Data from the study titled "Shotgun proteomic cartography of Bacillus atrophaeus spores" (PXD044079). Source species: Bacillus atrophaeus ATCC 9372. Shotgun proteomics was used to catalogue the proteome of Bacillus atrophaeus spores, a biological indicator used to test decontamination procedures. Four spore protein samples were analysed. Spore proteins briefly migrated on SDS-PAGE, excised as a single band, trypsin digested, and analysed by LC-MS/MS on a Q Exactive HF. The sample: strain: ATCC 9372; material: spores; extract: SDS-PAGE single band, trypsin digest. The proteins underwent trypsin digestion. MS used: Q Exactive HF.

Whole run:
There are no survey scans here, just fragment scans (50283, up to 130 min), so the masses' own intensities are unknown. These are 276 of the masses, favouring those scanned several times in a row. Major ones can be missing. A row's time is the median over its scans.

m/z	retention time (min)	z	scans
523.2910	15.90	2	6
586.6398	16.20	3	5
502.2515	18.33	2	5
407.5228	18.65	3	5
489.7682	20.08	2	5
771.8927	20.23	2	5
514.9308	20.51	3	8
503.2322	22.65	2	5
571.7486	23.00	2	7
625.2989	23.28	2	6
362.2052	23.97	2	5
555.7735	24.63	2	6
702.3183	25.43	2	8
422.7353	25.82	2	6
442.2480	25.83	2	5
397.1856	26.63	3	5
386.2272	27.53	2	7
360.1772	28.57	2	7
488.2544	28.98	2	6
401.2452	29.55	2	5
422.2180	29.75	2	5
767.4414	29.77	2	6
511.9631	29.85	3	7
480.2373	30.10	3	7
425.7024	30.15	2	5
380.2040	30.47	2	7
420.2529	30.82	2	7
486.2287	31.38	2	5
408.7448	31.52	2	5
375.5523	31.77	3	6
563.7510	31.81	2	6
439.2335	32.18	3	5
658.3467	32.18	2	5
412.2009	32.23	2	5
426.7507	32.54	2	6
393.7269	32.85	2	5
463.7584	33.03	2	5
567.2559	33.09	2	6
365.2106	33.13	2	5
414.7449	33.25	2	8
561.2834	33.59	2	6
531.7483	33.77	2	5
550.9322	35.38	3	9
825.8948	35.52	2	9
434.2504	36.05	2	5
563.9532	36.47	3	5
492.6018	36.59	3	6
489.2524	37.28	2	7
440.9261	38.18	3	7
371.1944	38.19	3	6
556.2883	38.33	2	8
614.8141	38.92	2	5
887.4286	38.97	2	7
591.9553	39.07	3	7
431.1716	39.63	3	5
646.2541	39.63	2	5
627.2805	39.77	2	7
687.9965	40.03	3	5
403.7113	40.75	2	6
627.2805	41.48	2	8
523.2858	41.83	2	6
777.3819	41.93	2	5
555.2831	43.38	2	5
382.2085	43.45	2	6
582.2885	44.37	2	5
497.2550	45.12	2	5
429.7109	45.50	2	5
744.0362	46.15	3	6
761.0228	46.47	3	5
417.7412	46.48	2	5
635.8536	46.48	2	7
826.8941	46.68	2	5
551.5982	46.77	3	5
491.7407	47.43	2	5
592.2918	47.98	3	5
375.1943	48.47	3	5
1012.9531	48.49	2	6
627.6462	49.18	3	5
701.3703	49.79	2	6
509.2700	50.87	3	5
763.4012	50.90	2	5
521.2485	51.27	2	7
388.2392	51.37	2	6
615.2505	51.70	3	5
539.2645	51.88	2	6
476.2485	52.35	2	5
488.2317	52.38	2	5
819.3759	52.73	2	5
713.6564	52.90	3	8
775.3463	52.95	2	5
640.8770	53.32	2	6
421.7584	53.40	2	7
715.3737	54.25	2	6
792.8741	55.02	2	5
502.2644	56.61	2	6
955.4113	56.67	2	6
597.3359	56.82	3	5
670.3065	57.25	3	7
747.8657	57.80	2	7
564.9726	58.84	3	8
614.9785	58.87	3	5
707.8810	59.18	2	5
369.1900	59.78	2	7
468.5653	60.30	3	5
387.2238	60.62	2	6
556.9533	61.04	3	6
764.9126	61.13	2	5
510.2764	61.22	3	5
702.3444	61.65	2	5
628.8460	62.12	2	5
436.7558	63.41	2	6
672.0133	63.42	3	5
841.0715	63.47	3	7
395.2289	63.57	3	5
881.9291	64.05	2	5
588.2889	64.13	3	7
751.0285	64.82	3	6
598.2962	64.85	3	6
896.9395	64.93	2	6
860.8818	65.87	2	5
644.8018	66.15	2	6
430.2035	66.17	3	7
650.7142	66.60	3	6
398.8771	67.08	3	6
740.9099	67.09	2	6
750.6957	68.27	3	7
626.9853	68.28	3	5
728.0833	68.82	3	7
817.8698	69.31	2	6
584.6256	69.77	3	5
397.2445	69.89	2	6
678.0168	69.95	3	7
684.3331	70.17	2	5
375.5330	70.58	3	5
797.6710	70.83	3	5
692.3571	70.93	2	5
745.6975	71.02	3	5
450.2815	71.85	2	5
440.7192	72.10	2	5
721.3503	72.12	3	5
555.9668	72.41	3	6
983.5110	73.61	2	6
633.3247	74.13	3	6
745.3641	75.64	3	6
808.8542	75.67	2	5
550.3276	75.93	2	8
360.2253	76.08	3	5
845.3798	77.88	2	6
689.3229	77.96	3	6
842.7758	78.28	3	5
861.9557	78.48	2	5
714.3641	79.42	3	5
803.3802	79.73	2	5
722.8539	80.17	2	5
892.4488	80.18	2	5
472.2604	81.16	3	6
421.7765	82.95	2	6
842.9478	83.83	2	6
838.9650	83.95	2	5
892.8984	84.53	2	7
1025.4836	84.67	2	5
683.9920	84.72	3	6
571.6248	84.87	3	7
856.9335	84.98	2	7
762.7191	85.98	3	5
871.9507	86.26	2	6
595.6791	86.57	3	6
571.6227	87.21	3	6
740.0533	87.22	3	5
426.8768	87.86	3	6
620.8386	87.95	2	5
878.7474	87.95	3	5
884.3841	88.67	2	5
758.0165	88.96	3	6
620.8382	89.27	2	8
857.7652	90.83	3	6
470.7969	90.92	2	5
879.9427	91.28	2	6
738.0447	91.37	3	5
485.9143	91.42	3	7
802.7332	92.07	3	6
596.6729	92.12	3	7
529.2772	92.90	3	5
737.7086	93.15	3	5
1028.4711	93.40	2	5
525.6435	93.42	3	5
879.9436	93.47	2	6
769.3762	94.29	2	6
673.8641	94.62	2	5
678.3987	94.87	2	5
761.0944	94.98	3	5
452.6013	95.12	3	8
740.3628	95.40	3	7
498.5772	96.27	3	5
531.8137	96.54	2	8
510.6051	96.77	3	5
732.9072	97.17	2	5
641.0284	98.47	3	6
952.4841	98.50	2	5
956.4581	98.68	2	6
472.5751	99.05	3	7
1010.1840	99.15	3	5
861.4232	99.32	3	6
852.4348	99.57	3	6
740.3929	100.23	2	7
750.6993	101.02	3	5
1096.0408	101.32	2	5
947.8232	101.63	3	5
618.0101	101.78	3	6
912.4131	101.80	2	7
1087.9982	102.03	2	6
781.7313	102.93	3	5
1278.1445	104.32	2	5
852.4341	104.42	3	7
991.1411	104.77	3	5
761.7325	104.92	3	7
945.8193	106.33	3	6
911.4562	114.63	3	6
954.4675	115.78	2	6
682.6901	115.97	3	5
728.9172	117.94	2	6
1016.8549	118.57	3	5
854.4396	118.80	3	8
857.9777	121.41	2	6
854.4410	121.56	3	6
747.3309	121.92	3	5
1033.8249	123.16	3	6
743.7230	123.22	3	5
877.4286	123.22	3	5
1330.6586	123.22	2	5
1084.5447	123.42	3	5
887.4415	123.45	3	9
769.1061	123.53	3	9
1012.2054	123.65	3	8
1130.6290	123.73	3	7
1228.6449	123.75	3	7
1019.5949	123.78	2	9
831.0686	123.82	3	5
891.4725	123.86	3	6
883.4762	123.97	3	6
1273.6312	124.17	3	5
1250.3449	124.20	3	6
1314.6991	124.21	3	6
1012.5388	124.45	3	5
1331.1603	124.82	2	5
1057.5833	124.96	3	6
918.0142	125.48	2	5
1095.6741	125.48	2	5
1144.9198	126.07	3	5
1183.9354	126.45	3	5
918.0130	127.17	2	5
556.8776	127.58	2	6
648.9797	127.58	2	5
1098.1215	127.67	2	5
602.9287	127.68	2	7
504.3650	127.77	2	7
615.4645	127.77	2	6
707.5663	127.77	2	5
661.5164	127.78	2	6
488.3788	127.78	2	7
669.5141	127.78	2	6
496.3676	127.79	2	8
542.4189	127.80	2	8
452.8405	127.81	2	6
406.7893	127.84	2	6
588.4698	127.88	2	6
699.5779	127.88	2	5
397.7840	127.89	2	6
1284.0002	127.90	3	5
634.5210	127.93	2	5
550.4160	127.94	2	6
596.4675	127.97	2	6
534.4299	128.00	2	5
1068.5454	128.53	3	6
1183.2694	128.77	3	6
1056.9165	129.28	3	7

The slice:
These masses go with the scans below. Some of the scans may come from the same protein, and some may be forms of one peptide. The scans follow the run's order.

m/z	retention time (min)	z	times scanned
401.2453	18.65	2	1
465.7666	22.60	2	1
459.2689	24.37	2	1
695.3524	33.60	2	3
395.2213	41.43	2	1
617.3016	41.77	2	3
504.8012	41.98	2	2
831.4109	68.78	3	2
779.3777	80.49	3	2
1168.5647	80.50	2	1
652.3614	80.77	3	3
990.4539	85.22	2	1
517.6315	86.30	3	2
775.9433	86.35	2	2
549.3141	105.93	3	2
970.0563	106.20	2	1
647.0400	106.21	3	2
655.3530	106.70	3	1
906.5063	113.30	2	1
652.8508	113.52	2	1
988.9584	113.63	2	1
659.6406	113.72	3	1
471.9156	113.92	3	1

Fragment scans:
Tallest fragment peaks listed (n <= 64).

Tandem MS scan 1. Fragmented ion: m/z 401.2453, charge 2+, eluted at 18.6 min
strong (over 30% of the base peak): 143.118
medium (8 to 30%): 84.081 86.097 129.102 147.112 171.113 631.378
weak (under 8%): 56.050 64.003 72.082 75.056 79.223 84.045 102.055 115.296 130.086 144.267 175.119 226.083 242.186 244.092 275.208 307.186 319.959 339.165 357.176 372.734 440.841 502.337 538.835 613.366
Fragment assignments:
  147.11 y(1)
  275.21 y(2)
  502.34 y(4)
  631.38 y(5)
  372.73 y(6)(2+)
  171.11 b(2)
  129.10 y(1)-H2O
  130.09 y(1)-NH3
  613.37 y(5)-H2O
  307.19 y(5)-H2O(2+)
  143.12 a(2)
  226.08 int. EN-H2O
  242.19 int. LK
  244.09 int. EN
  339.17 int. IEN-H2O
  357.18 int. IEN
  84.05 imm. E-H2O
  84.08 imm. K-NH3
  86.10 imm. L/I
  102.06 imm. E
Call: GIENLKK
ID confidence: very strong, 98%

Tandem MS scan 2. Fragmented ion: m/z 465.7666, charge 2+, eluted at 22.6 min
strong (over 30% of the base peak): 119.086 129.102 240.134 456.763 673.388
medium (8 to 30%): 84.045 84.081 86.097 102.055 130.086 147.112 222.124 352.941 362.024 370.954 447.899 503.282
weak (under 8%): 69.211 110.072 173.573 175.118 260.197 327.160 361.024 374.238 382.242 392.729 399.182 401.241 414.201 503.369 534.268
Fragment assignments:
  147.11 y(1)
  260.20 y(2)
  374.24 y(3)
  503.28 y(4)
  673.39 y(6)
  401.24 y(7)(2+)
  129.10 y(1)-H2O
  130.09 y(1)-NH3
  392.73 y(7)-NH3(2+)
  240.13 b(2)-H2O
  327.16 b(6)-H2O(2+)
  102.06 a(1)
  456.76 precursor-H2O(2+)
  414.20 int. GIEN
  84.05 imm. E-H2O
  84.08 imm. K-NH3
  86.10 imm. L/I
Call: EKGIENLK
ID confidence: very strong, 99%

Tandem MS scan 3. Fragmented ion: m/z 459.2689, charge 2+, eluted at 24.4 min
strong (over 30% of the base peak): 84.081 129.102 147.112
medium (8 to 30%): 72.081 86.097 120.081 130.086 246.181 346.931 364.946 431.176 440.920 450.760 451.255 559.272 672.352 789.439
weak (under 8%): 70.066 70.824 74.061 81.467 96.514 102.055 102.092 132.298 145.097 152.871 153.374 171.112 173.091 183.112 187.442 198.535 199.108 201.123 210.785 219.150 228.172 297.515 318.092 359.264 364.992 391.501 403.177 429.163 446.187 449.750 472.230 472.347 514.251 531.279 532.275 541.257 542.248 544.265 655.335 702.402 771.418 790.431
Fragment assignments:
  147.11 y(1)
  246.18 y(2)
  359.26 y(3)
  472.35 y(4)
  702.40 y(6)
  789.44 y(7)
  446.19 b(4)
  559.27 b(5)
  672.35 b(6)
  771.42 b(7)
  129.10 y(1)-H2O
  130.09 y(1)-NH3
  228.17 y(2)-H2O
  199.11 b(2)-NH3
  429.16 b(4)-NH3
  541.26 b(5)-H2O
  542.25 b(5)-NH3
  655.34 b(6)-NH3
  531.28 a(5)
  318.09 int. SDD
  431.18 int. SDDI
  72.08 imm. V
  84.08 imm. K-NH3
  86.10 imm. L/I
Call: KSDDIIVK
ID confidence: very strong, 99%

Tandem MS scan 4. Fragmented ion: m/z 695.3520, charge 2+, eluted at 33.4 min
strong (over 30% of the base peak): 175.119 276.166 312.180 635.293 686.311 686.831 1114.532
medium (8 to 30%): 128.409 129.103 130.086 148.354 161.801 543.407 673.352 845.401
Fragment assignments:
  175.12 y(1)
  276.17 y(2)
  1114.53 b(9)
  845.40 y(7)-NH3
  686.83 precursor-NH3(2+)
Call: RIEEETNLETR
ID confidence: weak, 60%

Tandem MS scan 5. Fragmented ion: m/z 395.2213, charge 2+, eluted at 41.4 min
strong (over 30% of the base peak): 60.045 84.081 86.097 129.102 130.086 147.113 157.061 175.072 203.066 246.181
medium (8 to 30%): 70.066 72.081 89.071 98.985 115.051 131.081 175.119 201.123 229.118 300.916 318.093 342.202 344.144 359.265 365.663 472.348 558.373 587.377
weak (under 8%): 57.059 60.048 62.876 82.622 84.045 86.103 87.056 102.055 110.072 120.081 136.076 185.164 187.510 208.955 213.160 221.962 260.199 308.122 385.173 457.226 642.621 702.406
Against scan 3, this peptide measures about 128.10 Da lighter. Recurring here: that scan's y(1), y(2), y(3), y(4) and y(6). Moved by the same mass: scan 3's b(4) to 318.09 (b(3) here).
Fragment assignments:
  147.11 y(1)
  246.18 y(2)
  359.27 y(3)
  472.35 y(4)
  587.38 y(5)
  702.41 y(6)
  203.07 b(2)
  318.09 b(3)
  129.10 y(1)-H2O
  130.09 y(1)-NH3
  60.05 a(1)
  175.07 a(2)
  185.16 int. IV-CO
  201.12 int. DI-CO
  213.16 int. IV
  229.12 int. DI
  342.20 int. DII
  344.14 int. DDI
  457.23 int. DDII
  72.08 imm. V
  84.08 imm. K-NH3
  86.10 imm. L/I
Call: SDDIIVK
ID confidence: very strong, 99%

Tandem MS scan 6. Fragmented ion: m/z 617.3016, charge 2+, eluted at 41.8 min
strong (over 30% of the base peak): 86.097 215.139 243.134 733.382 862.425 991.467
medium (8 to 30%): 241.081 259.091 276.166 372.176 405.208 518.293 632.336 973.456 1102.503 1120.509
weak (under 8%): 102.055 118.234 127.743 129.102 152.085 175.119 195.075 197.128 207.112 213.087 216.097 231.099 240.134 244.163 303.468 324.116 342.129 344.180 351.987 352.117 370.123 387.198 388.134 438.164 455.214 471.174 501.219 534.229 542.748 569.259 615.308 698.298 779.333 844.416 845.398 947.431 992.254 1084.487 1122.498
Fragment assignments:
  175.12 y(1)
  276.17 y(2)
  405.21 y(3)
  518.29 y(4)
  632.34 y(5)
  733.38 y(6)
  862.43 y(7)
  991.47 y(8)
  1120.51 y(9)
  243.13 b(2)
  372.18 b(3)
  501.22 b(4)
  387.20 y(3)-H2O
  615.31 y(5)-NH3
  844.42 y(7)-H2O
  845.40 y(7)-NH3
  973.46 y(8)-H2O
  1102.50 y(9)-H2O
  698.30 b(6)-H2O
  215.14 a(2)
  344.18 a(3)
  213.09 int. ET-H2O
  216.10 int. TN
  231.10 int. ET
  241.08 int. EE-H2O
  259.09 int. EE
  370.12 int. EEE-H2O
  388.13 int. EEE
  86.10 imm. L/I
  102.06 imm. E
Call: IEEETNLETR
ID confidence: very strong, 99%

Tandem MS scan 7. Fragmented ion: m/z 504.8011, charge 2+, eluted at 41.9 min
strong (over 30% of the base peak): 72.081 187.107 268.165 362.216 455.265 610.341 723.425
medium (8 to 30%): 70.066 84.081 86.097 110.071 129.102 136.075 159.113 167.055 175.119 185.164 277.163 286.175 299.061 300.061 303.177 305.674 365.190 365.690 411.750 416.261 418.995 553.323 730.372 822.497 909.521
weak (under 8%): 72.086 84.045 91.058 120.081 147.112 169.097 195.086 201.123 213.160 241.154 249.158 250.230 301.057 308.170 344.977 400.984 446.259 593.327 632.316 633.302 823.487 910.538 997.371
Fragment assignments:
  175.12 y(1)
  303.18 y(2)
  416.26 y(3)
  553.32 y(4)
  277.16 y(4)(2+)
  610.34 y(5)
  305.67 y(5)(2+)
  723.43 y(6)
  362.22 y(6)(2+)
  822.50 y(7)
  411.75 y(7)(2+)
  909.52 y(8)
  455.27 y(8)(2+)
  187.11 b(2)
  286.18 b(3)
  446.26 y(8)-H2O(2+)
  169.10 b(2)-H2O
  268.17 b(3)-H2O
  159.11 a(2)
  185.16 int. VL-CO
  195.09 int. GH
  213.16 int. VL
  308.17 int. LGH
  72.08 imm. V
  84.05 imm. Q-NH3
  86.10 imm. L/I
  110.07 imm. H
Call: VSVLGHIQR
ID confidence: very strong, 99%

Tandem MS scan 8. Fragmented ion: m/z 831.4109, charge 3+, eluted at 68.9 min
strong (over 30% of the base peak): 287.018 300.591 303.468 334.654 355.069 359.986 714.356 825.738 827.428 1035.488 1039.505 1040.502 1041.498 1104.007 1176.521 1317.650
Fragment assignments:
  1039.51 y(9)
  714.36 b(6)
  827.43 b(7)
  1035.49 b(18)(2+)
  825.74 precursor-NH3(3+)
  1040.50 y(9) M+1
  1041.50 y(9) M+2
Call: RTNNVEIVNFEHEQNTGSYLK
ID confidence: weak, 60%

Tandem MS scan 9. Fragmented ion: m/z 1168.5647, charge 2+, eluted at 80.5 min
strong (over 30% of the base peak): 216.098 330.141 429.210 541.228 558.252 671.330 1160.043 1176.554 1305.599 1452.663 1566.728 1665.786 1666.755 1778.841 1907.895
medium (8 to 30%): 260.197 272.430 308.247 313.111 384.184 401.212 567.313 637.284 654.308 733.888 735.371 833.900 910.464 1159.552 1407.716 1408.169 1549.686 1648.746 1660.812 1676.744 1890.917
Fragment assignments:
  260.20 y(2)
  567.31 y(5)
  910.46 y(8)
  1176.55 y(10)
  1305.60 y(11)
  1452.66 y(12)
  1566.73 y(13)
  1665.79 y(14)
  1778.84 y(15)
  1907.90 y(16)
  216.10 b(2)
  330.14 b(3)
  429.21 b(4)
  558.25 b(5)
  671.33 b(6)
  1549.69 y(13)-NH3
  1648.75 y(14)-NH3
  1890.92 y(16)-NH3
  313.11 b(3)-NH3
  541.23 b(5)-NH3
  654.31 b(6)-NH3
  401.21 a(4)
  1159.55 precursor-H2O(2+)
  1160.04 precursor-NH3(2+)
Call: TNNVEIVNFEHEQNTGSYLK
ID confidence: very strong, 99%

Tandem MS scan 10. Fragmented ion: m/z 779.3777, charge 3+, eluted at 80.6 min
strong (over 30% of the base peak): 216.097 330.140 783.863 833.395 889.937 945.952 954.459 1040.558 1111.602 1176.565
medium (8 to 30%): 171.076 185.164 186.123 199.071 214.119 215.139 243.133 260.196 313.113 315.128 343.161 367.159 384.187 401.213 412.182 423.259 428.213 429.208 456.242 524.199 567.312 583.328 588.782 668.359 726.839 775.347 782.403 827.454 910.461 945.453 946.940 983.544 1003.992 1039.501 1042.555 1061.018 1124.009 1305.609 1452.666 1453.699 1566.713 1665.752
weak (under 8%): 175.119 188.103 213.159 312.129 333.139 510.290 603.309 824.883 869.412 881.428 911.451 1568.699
Same neutral mass as scan 9, in a different charge state and at about the same time. Recurring here: that scan's b(4), y(2), y(5), y(8), y(10), y(11), y(12) and y(13).
Fragment assignments:
  260.20 y(2)
  423.26 y(3)
  510.29 y(4)
  567.31 y(5)
  668.36 y(6)
  782.40 y(7)
  910.46 y(8)
  1039.50 y(9)
  1176.57 y(10)
  588.78 y(10)(2+)
  1305.61 y(11)
  1452.67 y(12)
  726.84 y(12)(2+)
  1566.71 y(13)
  783.86 y(13)(2+)
  833.40 y(14)(2+)
  889.94 y(15)(2+)
  954.46 y(16)(2+)
  1003.99 y(17)(2+)
  1061.02 y(18)(2+)
  216.10 b(2)
  330.14 b(3)
  429.21 b(4)
  775.35 y(13)-NH3(2+)
  824.88 y(14)-NH3(2+)
  881.43 y(15)-NH3(2+)
  945.45 y(16)-H2O(2+)
  945.95 y(16)-NH3(2+)
  199.07 b(2)-NH3
  312.13 b(3)-H2O
  313.11 b(3)-NH3
  412.18 b(4)-NH3
  188.10 a(2)
  401.21 a(4)
  185.16 int. IV-CO
  186.12 int. NV-CO
  213.16 int. IV
  214.12 int. NV
  215.14 int. EI-CO
  243.13 int. EI
  343.16 int. NVE
  456.24 int. NVEI
Call: TNNVEIVNFEHEQNTGSYLK
ID confidence: very strong, 99%

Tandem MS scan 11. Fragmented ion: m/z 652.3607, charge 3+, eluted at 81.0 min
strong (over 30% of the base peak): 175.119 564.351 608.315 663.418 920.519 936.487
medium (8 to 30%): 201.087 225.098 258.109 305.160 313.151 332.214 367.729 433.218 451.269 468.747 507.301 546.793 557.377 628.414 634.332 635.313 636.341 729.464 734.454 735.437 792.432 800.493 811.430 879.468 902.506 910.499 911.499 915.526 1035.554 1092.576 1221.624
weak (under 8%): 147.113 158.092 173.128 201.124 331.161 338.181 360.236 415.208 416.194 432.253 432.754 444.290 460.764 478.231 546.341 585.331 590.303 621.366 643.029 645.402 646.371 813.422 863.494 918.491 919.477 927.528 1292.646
Fragment assignments:
  175.12 y(1)
  360.24 y(3)
  507.30 y(4)
  636.34 y(5)
  792.43 y(7)
  879.47 y(8)
  936.49 y(9)
  468.75 y(9)(2+)
  1035.55 y(10)
  1092.58 y(11)
  546.79 y(11)(2+)
  1221.62 y(12)
  1292.65 y(13)
  225.10 b(2)
  338.18 b(3)
  451.27 b(4)
  564.35 b(5)
  663.42 b(6)
  332.21 b(6)(2+)
  734.45 b(7)
  367.73 b(7)(2+)
  863.49 b(8)
  432.25 b(8)(2+)
  920.52 b(9)
  460.76 b(9)(2+)
  158.09 y(1)-NH3
  918.49 y(9)-H2O
  919.48 y(9)-NH3
  546.34 b(5)-H2O
  645.40 b(6)-H2O
  902.51 b(9)-H2O
  173.13 int. SI-CO
  201.09 int. AE
  201.12 int. SI
  258.11 int. AEG
Call: HSIIIVAEGVGSGVEFGKR
ID confidence: very strong, 99%

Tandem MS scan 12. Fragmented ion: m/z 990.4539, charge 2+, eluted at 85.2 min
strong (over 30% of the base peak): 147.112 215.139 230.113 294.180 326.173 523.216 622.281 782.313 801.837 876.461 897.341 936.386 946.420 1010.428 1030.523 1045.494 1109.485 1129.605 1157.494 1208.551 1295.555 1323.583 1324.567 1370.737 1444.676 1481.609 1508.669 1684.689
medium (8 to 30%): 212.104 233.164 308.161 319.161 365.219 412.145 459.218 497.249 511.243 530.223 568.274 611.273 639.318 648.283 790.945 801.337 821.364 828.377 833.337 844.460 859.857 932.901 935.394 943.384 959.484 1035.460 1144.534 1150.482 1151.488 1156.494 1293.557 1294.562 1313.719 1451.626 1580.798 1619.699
Fragment assignments:
  147.11 y(1)
  319.16 y(3)
  523.22 y(5)
  622.28 y(6)
  782.31 y(7)
  897.34 y(8)
  1010.43 y(9)
  1109.49 y(10)
  1208.55 y(11)
  1323.58 y(12)
  1451.63 y(14)
  1508.67 y(15)
  459.22 y(5)-CH4SO
  833.34 y(8)-CH4SO
  946.42 y(9)-CH4SO
  1045.49 y(10)-CH4SO
  1444.68 y(15)-CH4SO
  1619.70 y(16)-NH3
  326.17 b(3)-H2O
  511.24 b(5)-H2O
  568.27 b(6)-H2O
  639.32 b(7)-H2O
  215.14 a(2)
Call: EITQGGADVVIDC(cam)VGM(ox)DGK
ID confidence: very strong, 99%

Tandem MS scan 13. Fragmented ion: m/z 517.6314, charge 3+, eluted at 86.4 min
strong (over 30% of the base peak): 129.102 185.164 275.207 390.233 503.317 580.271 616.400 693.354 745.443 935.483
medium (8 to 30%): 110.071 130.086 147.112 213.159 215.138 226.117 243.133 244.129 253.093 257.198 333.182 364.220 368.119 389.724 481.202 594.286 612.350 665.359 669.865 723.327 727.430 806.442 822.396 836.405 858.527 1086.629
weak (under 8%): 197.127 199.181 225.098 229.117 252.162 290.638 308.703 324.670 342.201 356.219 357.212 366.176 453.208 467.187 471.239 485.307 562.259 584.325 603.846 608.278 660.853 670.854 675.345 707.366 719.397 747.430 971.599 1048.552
Fragment assignments:
  147.11 y(1)
  275.21 y(2)
  390.23 y(3)
  503.32 y(4)
  252.16 y(4)(2+)
  616.40 y(5)
  308.70 y(5)(2+)
  745.44 y(6)
  858.53 y(7)
  1086.63 y(9)
  612.35 y(10)(2+)
  669.87 y(11)(2+)
  719.40 y(12)(2+)
  213.16 b(2)
  580.27 b(5)
  290.64 b(5)(2+)
  693.35 b(6)
  806.44 b(7)
  935.48 b(8)
  129.10 y(1)-H2O
  130.09 y(1)-NH3
  257.20 y(2)-H2O
  485.31 y(4)-H2O
  727.43 y(6)-H2O
  364.22 y(6)-H2O(2+)
  660.85 y(11)-H2O(2+)
  562.26 b(5)-H2O
  675.35 b(6)-H2O
  185.16 a(2)
  665.36 a(6)
  215.14 int. IE-CO
  225.10 int. DH-CO
  229.12 int. DI
  243.13 int. IE
  244.13 int. DK
  253.09 int. DH
  342.20 int. DII
  356.22 int. IIE
  357.21 int. LDK
  366.18 int. HDI
  368.12 int. DHD
  467.19 int. VDHD
  481.20 int. DHDI
  110.07 imm. H
Call: LVDHDIIEILDKK
ID confidence: very strong, 99%

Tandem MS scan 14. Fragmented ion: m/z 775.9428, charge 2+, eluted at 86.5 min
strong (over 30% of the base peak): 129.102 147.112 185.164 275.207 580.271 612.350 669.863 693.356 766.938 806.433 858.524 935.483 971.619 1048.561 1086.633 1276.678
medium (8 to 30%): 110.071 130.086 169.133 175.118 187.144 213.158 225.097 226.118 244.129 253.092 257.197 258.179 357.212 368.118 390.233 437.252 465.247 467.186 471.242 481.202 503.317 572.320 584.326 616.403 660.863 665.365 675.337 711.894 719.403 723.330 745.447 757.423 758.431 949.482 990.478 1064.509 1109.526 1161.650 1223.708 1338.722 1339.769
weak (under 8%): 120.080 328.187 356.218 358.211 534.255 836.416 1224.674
The same neutral mass as scan 13, at another charge and at about the same time. Shared peaks include scan 13's y(4), y(5), y(6), y(7), y(9), y(10)(2+), y(11)(2+) and y(12)(2+).
Fragment assignments:
  147.11 y(1)
  275.21 y(2)
  390.23 y(3)
  503.32 y(4)
  616.40 y(5)
  745.45 y(6)
  858.52 y(7)
  971.62 y(8)
  1086.63 y(9)
  1223.71 y(10)
  612.35 y(10)(2+)
  1338.72 y(11)
  669.86 y(11)(2+)
  719.40 y(12)(2+)
  213.16 b(2)
  328.19 b(3)
  465.25 b(4)
  580.27 b(5)
  693.36 b(6)
  806.43 b(7)
  935.48 b(8)
  1048.56 b(9)
  1161.65 b(10)
  1276.68 b(11)
  129.10 y(1)-H2O
  130.09 y(1)-NH3
  257.20 y(2)-H2O
  258.18 y(2)-NH3
  660.86 y(11)-H2O(2+)
  675.34 b(6)-H2O
  572.32 b(10)-H2O(2+)
  185.16 a(2)
  437.25 a(4)
  766.94 precursor-H2O(2+)
  225.10 int. DH-CO
  244.13 int. DK
  253.09 int. DH
  356.22 int. IIE
  357.21 int. LDK
  368.12 int. DHD
  467.19 int. VDHD
  471.24 int. DIIE
  481.20 int. DHDI
  110.07 imm. H
Call: LVDHDIIEILDKK
ID confidence: very strong, 99%

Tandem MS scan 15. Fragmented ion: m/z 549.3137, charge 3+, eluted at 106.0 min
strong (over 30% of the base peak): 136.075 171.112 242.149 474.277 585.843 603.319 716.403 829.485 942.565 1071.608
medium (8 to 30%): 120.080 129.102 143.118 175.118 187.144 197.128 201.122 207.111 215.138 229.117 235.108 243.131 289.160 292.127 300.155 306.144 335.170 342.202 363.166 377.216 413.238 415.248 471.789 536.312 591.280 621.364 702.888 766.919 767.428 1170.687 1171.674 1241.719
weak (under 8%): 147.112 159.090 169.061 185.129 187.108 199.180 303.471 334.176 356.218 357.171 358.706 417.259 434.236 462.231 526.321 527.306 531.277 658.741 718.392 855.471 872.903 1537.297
Fragment assignments:
  175.12 y(1)
  289.16 y(3)
  417.26 y(4)
  474.28 y(5)
  603.32 y(6)
  716.40 y(7)
  358.71 y(7)(2+)
  829.49 y(8)
  415.25 y(8)(2+)
  942.57 y(9)
  471.79 y(9)(2+)
  1071.61 y(10)
  536.31 y(10)(2+)
  1170.69 y(11)
  585.84 y(11)(2+)
  1241.72 y(12)
  621.36 y(12)(2+)
  702.89 y(13)(2+)
  766.92 y(15)(2+)
  171.11 b(2)
  242.15 b(3)
  527.31 y(10)-H2O(2+)
  143.12 a(2)
  201.12 int. VE-CO
  207.11 int. AY-CO
  215.14 int. EL-CO
  229.12 int. VE
  235.11 int. AY
  243.13 int. EL
  292.13 int. GAY
  300.16 int. AVE
  306.14 int. AYA
  334.18 int. YAV
  342.20 int. VEL
  356.22 int. ELL
  363.17 int. GAYA
  413.24 int. AVEL
  136.08 imm. Y
  767.43 y(15)(2+) M+1
Call: LGAYAVELLLEGKGGR
ID confidence: very strong, 99%

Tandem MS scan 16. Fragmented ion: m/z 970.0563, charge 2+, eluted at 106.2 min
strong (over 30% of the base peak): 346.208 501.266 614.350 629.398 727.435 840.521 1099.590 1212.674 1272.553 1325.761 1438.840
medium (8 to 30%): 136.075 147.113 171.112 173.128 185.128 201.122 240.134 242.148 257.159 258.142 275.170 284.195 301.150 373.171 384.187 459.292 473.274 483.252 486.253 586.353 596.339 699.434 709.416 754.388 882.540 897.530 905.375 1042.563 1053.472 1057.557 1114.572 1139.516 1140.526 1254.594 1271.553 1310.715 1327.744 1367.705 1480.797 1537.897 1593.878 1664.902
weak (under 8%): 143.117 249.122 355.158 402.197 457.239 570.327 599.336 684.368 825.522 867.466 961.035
Fragment assignments:
  147.11 y(1)
  275.17 y(2)
  346.21 y(3)
  459.29 y(4)
  629.40 y(6)
  825.52 y(8)
  882.54 y(9)
  1042.56 y(10)
  1099.59 y(11)
  1212.67 y(12)
  1325.76 y(13)
  1438.84 y(14)
  1537.90 y(15)
  301.15 b(3)
  402.20 b(4)
  501.27 b(5)
  614.35 b(6)
  727.44 b(7)
  840.52 b(8)
  897.53 b(9)
  1057.56 b(10)
  1114.57 b(11)
  1310.72 b(13)
  684.37 b(14)(2+)
  1480.80 b(15)
  1593.88 b(16)
  257.16 y(2)-H2O
  258.14 y(2)-NH3
  384.19 b(4)-H2O
  483.25 b(5)-H2O
  596.34 b(6)-H2O
  709.42 b(7)-H2O
  473.27 a(5)
  586.35 a(6)
  699.43 a(7)
  961.04 precursor-H2O(2+)
  143.12 int. LG-CO
  171.11 int. LG
  173.13 int. TV-CO
  185.13 int. LA
  201.12 int. TV
  284.20 int. ILG
  373.17 int. GDTV
Call: KGDTVIILGC(cam)GPVGLLAQK
ID confidence: very strong, 99%

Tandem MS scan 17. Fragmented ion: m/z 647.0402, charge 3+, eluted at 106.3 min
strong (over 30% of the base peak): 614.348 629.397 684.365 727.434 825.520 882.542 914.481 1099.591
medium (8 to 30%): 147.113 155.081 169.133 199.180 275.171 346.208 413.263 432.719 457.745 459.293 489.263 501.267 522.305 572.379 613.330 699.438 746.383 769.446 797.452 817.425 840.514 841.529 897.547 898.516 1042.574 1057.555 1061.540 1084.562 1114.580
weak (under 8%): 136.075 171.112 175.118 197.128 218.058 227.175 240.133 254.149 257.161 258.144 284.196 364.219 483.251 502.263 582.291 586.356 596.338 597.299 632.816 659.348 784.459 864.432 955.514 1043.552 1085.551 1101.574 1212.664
Same neutral mass as scan 16, at another charge and at about the same time. Shared peaks include that scan's y(3), y(4), y(6), y(8), y(9), y(10), y(11) and y(12).
Fragment assignments:
  147.11 y(1)
  275.17 y(2)
  346.21 y(3)
  459.29 y(4)
  572.38 y(5)
  629.40 y(6)
  825.52 y(8)
  413.26 y(8)(2+)
  882.54 y(9)
  1042.57 y(10)
  1099.59 y(11)
  1212.66 y(12)
  769.45 y(15)(2+)
  501.27 b(5)
  614.35 b(6)
  727.43 b(7)
  364.22 b(7)(2+)
  840.51 b(8)
  897.55 b(9)
  1057.56 b(10)
  1114.58 b(11)
  684.37 b(14)(2+)
  797.45 b(16)(2+)
  257.16 y(2)-H2O
  258.14 y(2)-NH3
  483.25 b(5)-H2O
  596.34 b(6)-H2O
  586.36 a(6)
  699.44 a(7)
  155.08 int. GP
  169.13 int. PV-CO
  171.11 int. LG
  197.13 int. PV
  199.18 int. II-CO
  218.06 int. GC(cam)
  227.18 int. II
  254.15 int. GPV
  284.20 int. ILG
Call: KGDTVIILGC(cam)GPVGLLAQK
ID confidence: very strong, 99%

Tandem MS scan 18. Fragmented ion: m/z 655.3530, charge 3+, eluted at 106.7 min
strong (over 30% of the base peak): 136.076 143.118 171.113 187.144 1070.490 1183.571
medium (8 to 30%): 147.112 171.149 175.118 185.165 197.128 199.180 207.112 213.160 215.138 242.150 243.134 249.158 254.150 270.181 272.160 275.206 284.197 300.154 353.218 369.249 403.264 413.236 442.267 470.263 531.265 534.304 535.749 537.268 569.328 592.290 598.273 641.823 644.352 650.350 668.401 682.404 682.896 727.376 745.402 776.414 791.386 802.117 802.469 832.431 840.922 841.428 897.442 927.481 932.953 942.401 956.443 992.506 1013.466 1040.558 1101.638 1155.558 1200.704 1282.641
Fragment assignments:
  147.11 y(1)
  275.21 y(2)
  403.26 y(4)
  534.30 y(5)
  841.43 y(8)
  956.44 y(9)
  1013.47 y(10)
  1070.49 y(11)
  535.75 y(11)(2+)
  1183.57 y(12)
  592.29 y(12)(2+)
  1282.64 y(13)
  641.82 y(13)(2+)
  776.41 y(16)(2+)
  840.92 y(17)(2+)
  171.11 b(2)
  284.20 b(3)
  413.24 b(4)
  470.26 b(5)
  682.40 b(7)
  143.12 a(2)
  442.27 a(5)
  185.17 int. LV-CO
  213.16 int. LV
  215.14 int. IE-CO
  243.13 int. IE
  270.18 int. GLV
  300.15 int. GIE
  369.25 int. GLVV
  136.08 imm. Y
Call: LGIEGLVVIGGDGSYMGAKK
ID confidence: very strong, 99%

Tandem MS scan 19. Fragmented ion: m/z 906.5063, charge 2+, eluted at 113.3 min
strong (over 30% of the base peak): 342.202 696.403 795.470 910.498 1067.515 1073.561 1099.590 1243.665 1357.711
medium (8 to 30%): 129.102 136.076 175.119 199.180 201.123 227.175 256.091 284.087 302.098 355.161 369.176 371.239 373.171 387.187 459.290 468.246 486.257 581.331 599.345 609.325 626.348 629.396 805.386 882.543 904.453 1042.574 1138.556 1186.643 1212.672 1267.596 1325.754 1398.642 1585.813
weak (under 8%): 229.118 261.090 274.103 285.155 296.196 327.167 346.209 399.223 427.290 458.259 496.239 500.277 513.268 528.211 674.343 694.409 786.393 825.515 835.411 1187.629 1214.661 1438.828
Fragment assignments:
  346.21 y(3)
  459.29 y(4)
  629.40 y(6)
  825.52 y(8)
  882.54 y(9)
  1042.57 y(10)
  1099.59 y(11)
  1212.67 y(12)
  1325.75 y(13)
  1438.83 y(14)
  274.10 b(3)
  373.17 b(4)
  486.26 b(5)
  599.35 b(6)
  129.10 y(1)-H2O
  513.27 y(10)-NH3(2+)
  256.09 b(3)-H2O
  355.16 b(4)-H2O
  468.25 b(5)-H2O
  581.33 b(6)-H2O
  694.41 b(7)-H2O
  458.26 a(5)
  427.29 int. TVII
Call: GDTVIILGC(cam)GPVGLLAQK isolated at M+1
ID confidence: very strong, 99%
Likely interfering peptide: ILDLNGLYDVPVEPVR, 2+, precursor 906.50. Ions: y(1) 175.12, b(2) 227.18, b(3) 342.20, y(3) 371.24, b(6) 626.35, y(6) 696.40, y(7) 795.47, y(8) 910.50, y(9) 1073.56, y(10) 1186.64, y(11) 1243.67, y(12) 1357.71, y(14) 1585.81

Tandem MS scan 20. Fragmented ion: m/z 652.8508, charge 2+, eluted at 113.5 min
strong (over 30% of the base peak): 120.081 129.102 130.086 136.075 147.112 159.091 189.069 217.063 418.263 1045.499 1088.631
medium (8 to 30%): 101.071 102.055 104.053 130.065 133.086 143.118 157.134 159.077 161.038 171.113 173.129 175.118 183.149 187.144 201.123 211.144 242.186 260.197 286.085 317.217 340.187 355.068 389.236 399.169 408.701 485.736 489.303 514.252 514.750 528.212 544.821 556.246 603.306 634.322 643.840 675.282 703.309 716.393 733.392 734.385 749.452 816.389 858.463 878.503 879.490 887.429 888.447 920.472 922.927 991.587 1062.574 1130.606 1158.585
Fragment assignments:
  147.11 y(1)
  260.20 y(2)
  317.22 y(3)
  418.26 y(4)
  489.30 y(5)
  749.45 y(7)
  878.50 y(8)
  991.59 y(9)
  1088.63 y(10)
  544.82 y(10)(2+)
  217.06 b(2)
  556.25 b(5)
  703.31 b(6)
  816.39 b(7)
  887.43 b(8)
  1045.50 b(10)
  1158.59 b(11)
  129.10 y(1)-H2O
  130.09 y(1)-NH3
  242.19 y(2)-H2O
  189.07 a(2)
  643.84 precursor-H2O(2+)
  143.12 int. GL-CO
  159.08 int. TG
  171.11 int. GL
  183.15 int. PL-CO
  211.14 int. PL
  340.19 int. PLE
  102.06 imm. E
  104.05 imm. M
  120.08 imm. F
Call: M(ox)S(-h2o)PLEFLATGLK
ID confidence: strong, 90%

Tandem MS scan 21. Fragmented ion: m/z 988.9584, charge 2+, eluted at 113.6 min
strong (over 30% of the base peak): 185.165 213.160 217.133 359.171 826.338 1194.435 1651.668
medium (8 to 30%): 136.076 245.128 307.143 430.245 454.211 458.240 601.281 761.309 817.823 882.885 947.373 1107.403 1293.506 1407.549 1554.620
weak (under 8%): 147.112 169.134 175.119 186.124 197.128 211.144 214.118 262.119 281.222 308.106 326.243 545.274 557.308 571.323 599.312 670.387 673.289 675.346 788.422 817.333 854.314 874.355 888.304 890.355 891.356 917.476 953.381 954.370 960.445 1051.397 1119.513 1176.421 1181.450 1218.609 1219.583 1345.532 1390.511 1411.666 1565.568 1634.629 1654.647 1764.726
Fragment assignments:
  147.11 y(1)
  307.14 y(2)
  454.21 y(3)
  601.28 y(4)
  761.31 y(5)
  890.36 y(6)
  947.37 y(7)
  1107.40 y(8)
  1194.44 y(9)
  1293.51 y(10)
  1407.55 y(11)
  1554.62 y(12)
  1651.67 y(13)
  826.34 y(13)(2+)
  882.89 y(14)(2+)
  213.16 b(2)
  326.24 b(3)
  1176.42 y(9)-H2O
  1390.51 y(11)-NH3
  1634.63 y(13)-NH3
  817.33 y(13)-H2O(2+)
  817.82 y(13)-NH3(2+)
  185.17 a(2)
  186.12 int. NV-CO
  211.14 int. IP
  214.12 int. NV
  217.13 int. PF-CO
  245.13 int. PF
  262.12 int. FN
  308.11 int. C(cam)F
  359.17 int. PFN
  458.24 int. PFNV
  545.27 int. PFNVS
Call: VIIPFNVSC(cam)GEC(cam)FFC(cam)K
ID confidence: very strong, 99%

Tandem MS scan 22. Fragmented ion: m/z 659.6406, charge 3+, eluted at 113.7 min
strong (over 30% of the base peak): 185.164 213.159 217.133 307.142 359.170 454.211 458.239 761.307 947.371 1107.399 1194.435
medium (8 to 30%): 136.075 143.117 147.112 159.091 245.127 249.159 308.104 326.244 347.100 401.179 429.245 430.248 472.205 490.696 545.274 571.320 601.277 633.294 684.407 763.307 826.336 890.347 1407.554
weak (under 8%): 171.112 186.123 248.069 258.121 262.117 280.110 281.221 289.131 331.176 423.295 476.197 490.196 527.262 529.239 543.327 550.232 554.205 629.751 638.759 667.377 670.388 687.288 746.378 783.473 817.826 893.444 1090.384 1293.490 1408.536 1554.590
Same neutral mass as scan 21, at another charge and at about the same time. Recurring here: scan 21's y(5), y(6), y(7), y(8), y(9), y(10), y(11) and y(13)(2+).
Fragment assignments:
  147.11 y(1)
  307.14 y(2)
  454.21 y(3)
  601.28 y(4)
  761.31 y(5)
  890.35 y(6)
  947.37 y(7)
  1107.40 y(8)
  554.21 y(8)(2+)
  1194.44 y(9)
  1293.49 y(10)
  1407.55 y(11)
  826.34 y(13)(2+)
  213.16 b(2)
  326.24 b(3)
  423.30 b(4)
  684.41 b(6)
  783.47 b(7)
  289.13 y(2)-H2O
  1090.38 y(8)-NH3
  817.83 y(13)-NH3(2+)
  667.38 b(6)-NH3
  185.16 a(2)
  217.13 int. PF-CO
  245.13 int. PF
  248.07 int. SC(cam)
  262.12 int. FN
  280.11 int. C(cam)F-CO
  308.10 int. C(cam)F
  347.10 int. C(cam)GE
  359.17 int. PFN
  458.24 int. PFNV
  545.27 int. PFNVS
Call: VIIPFNVSC(cam)GEC(cam)FFC(cam)K
ID confidence: very strong, 99%

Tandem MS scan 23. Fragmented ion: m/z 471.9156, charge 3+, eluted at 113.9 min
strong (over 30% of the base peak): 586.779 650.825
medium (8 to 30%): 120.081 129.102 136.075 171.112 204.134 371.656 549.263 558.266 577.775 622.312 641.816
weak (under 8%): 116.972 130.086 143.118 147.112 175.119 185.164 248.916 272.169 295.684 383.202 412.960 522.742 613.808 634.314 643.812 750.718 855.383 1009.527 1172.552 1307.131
Compared with scan 15, the neutral mass is about 232.19 Da lighter. Shared peaks include that scan's b(2). Shifted by that mass, divided by the ion's charge: that scan's y(12) to 1009.53 (y(9) here), y(15)(2+) to 650.83 (y(12)(2+) here).
Fragment assignments:
  147.11 y(1)
  204.13 y(2)
  1009.53 y(9)
  622.31 y(11)(2+)
  650.83 y(12)(2+)
  171.11 b(2)
  855.38 b(8)
  129.10 y(1)-H2O
  130.09 y(1)-NH3
  613.81 y(11)-NH3(2+)
  641.82 y(12)-H2O(2+)
  143.12 a(2)
  136.08 imm. Y
Call: LGAYAVELLLEGK with a calcium ion in place of two protons (+37.947 Da) (unlocalised)
ID confidence: strong, 90%

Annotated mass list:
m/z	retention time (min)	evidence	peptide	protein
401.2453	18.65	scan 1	GIENLKK	pfkA
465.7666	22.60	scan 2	EKGIENLK	pfkA
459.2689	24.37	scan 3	KSDDIIVK	Probable NAD alcohol dehydrogenase (A0ABN3Z5W8)
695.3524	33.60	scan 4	RIEEETNLETR (uncertain)	pfkA, if the peptide is right
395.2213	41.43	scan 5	SDDIIVK	Probable NAD alcohol dehydrogenase (A0ABN3Z5W8)
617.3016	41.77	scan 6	IEEETNLETR	pfkA
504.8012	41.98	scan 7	VSVLGHIQR	pfkA
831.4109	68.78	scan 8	RTNNVEIVNFEHEQNTGSYLK (uncertain)	Probable NAD alcohol dehydrogenase (A0ABN3Z5W8), if the peptide is right
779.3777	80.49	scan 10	TNNVEIVNFEHEQNTGSYLK	Probable NAD alcohol dehydrogenase (A0ABN3Z5W8)
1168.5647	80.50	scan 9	TNNVEIVNFEHEQNTGSYLK	Probable NAD alcohol dehydrogenase (A0ABN3Z5W8)
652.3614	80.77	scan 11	HSIIIVAEGVGSGVEFGKR	pfkA
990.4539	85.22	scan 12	EITQGGADVVIDC(cam)VGM(ox)DGK	Probable NAD alcohol dehydrogenase (A0ABN3Z5W8)
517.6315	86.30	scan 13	LVDHDIIEILDKK	pfkA
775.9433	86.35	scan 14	LVDHDIIEILDKK	pfkA
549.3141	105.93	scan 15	LGAYAVELLLEGKGGR	pfkA
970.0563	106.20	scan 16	KGDTVIILGC(cam)GPVGLLAQK	Probable NAD alcohol dehydrogenase (A0ABN3Z5W8)
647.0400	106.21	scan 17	KGDTVIILGC(cam)GPVGLLAQK	Probable NAD alcohol dehydrogenase (A0ABN3Z5W8)
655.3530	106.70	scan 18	LGIEGLVVIGGDGSYMGAKK	pfkA
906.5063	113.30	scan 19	GDTVIILGC(cam)GPVGLLAQK isolated at M+1	Probable NAD alcohol dehydrogenase (A0ABN3Z5W8)
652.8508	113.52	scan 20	M(ox)S(-h2o)PLEFLATGLK	Probable NAD alcohol dehydrogenase (A0ABN3Z5W8)
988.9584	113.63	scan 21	VIIPFNVSC(cam)GEC(cam)FFC(cam)K	Probable NAD alcohol dehydrogenase (A0ABN3Z5W8)
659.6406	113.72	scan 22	VIIPFNVSC(cam)GEC(cam)FFC(cam)K	Probable NAD alcohol dehydrogenase (A0ABN3Z5W8)
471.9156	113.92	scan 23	LGAYAVELLLEGK + a calcium ion in place of two protons (+37.947 Da) (site open)	pfkA

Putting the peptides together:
- Scans 1, 2, 6, 7, 11, 13, 14, 15, 18 and 23: 9 peptides of ATP-dependent 6-phosphofructokinase (pfkA, A0ABM5LZW5). These scans cover residues 83-111, 215-252, 267-282 and 291-303 of its 319 residues. Scan 4 may belong here too.
- Scans 3, 5, 9, 10, 12, 16, 17, 19, 20, 21 and 22: 8 peptides of Probable NAD alcohol dehydrogenase (BATR1942_01965, A0ABN3Z5W8). These scans cover residues 24-31, 82-97, 178-196 and 222-272 of its 378 residues. Scan 8 may belong here too.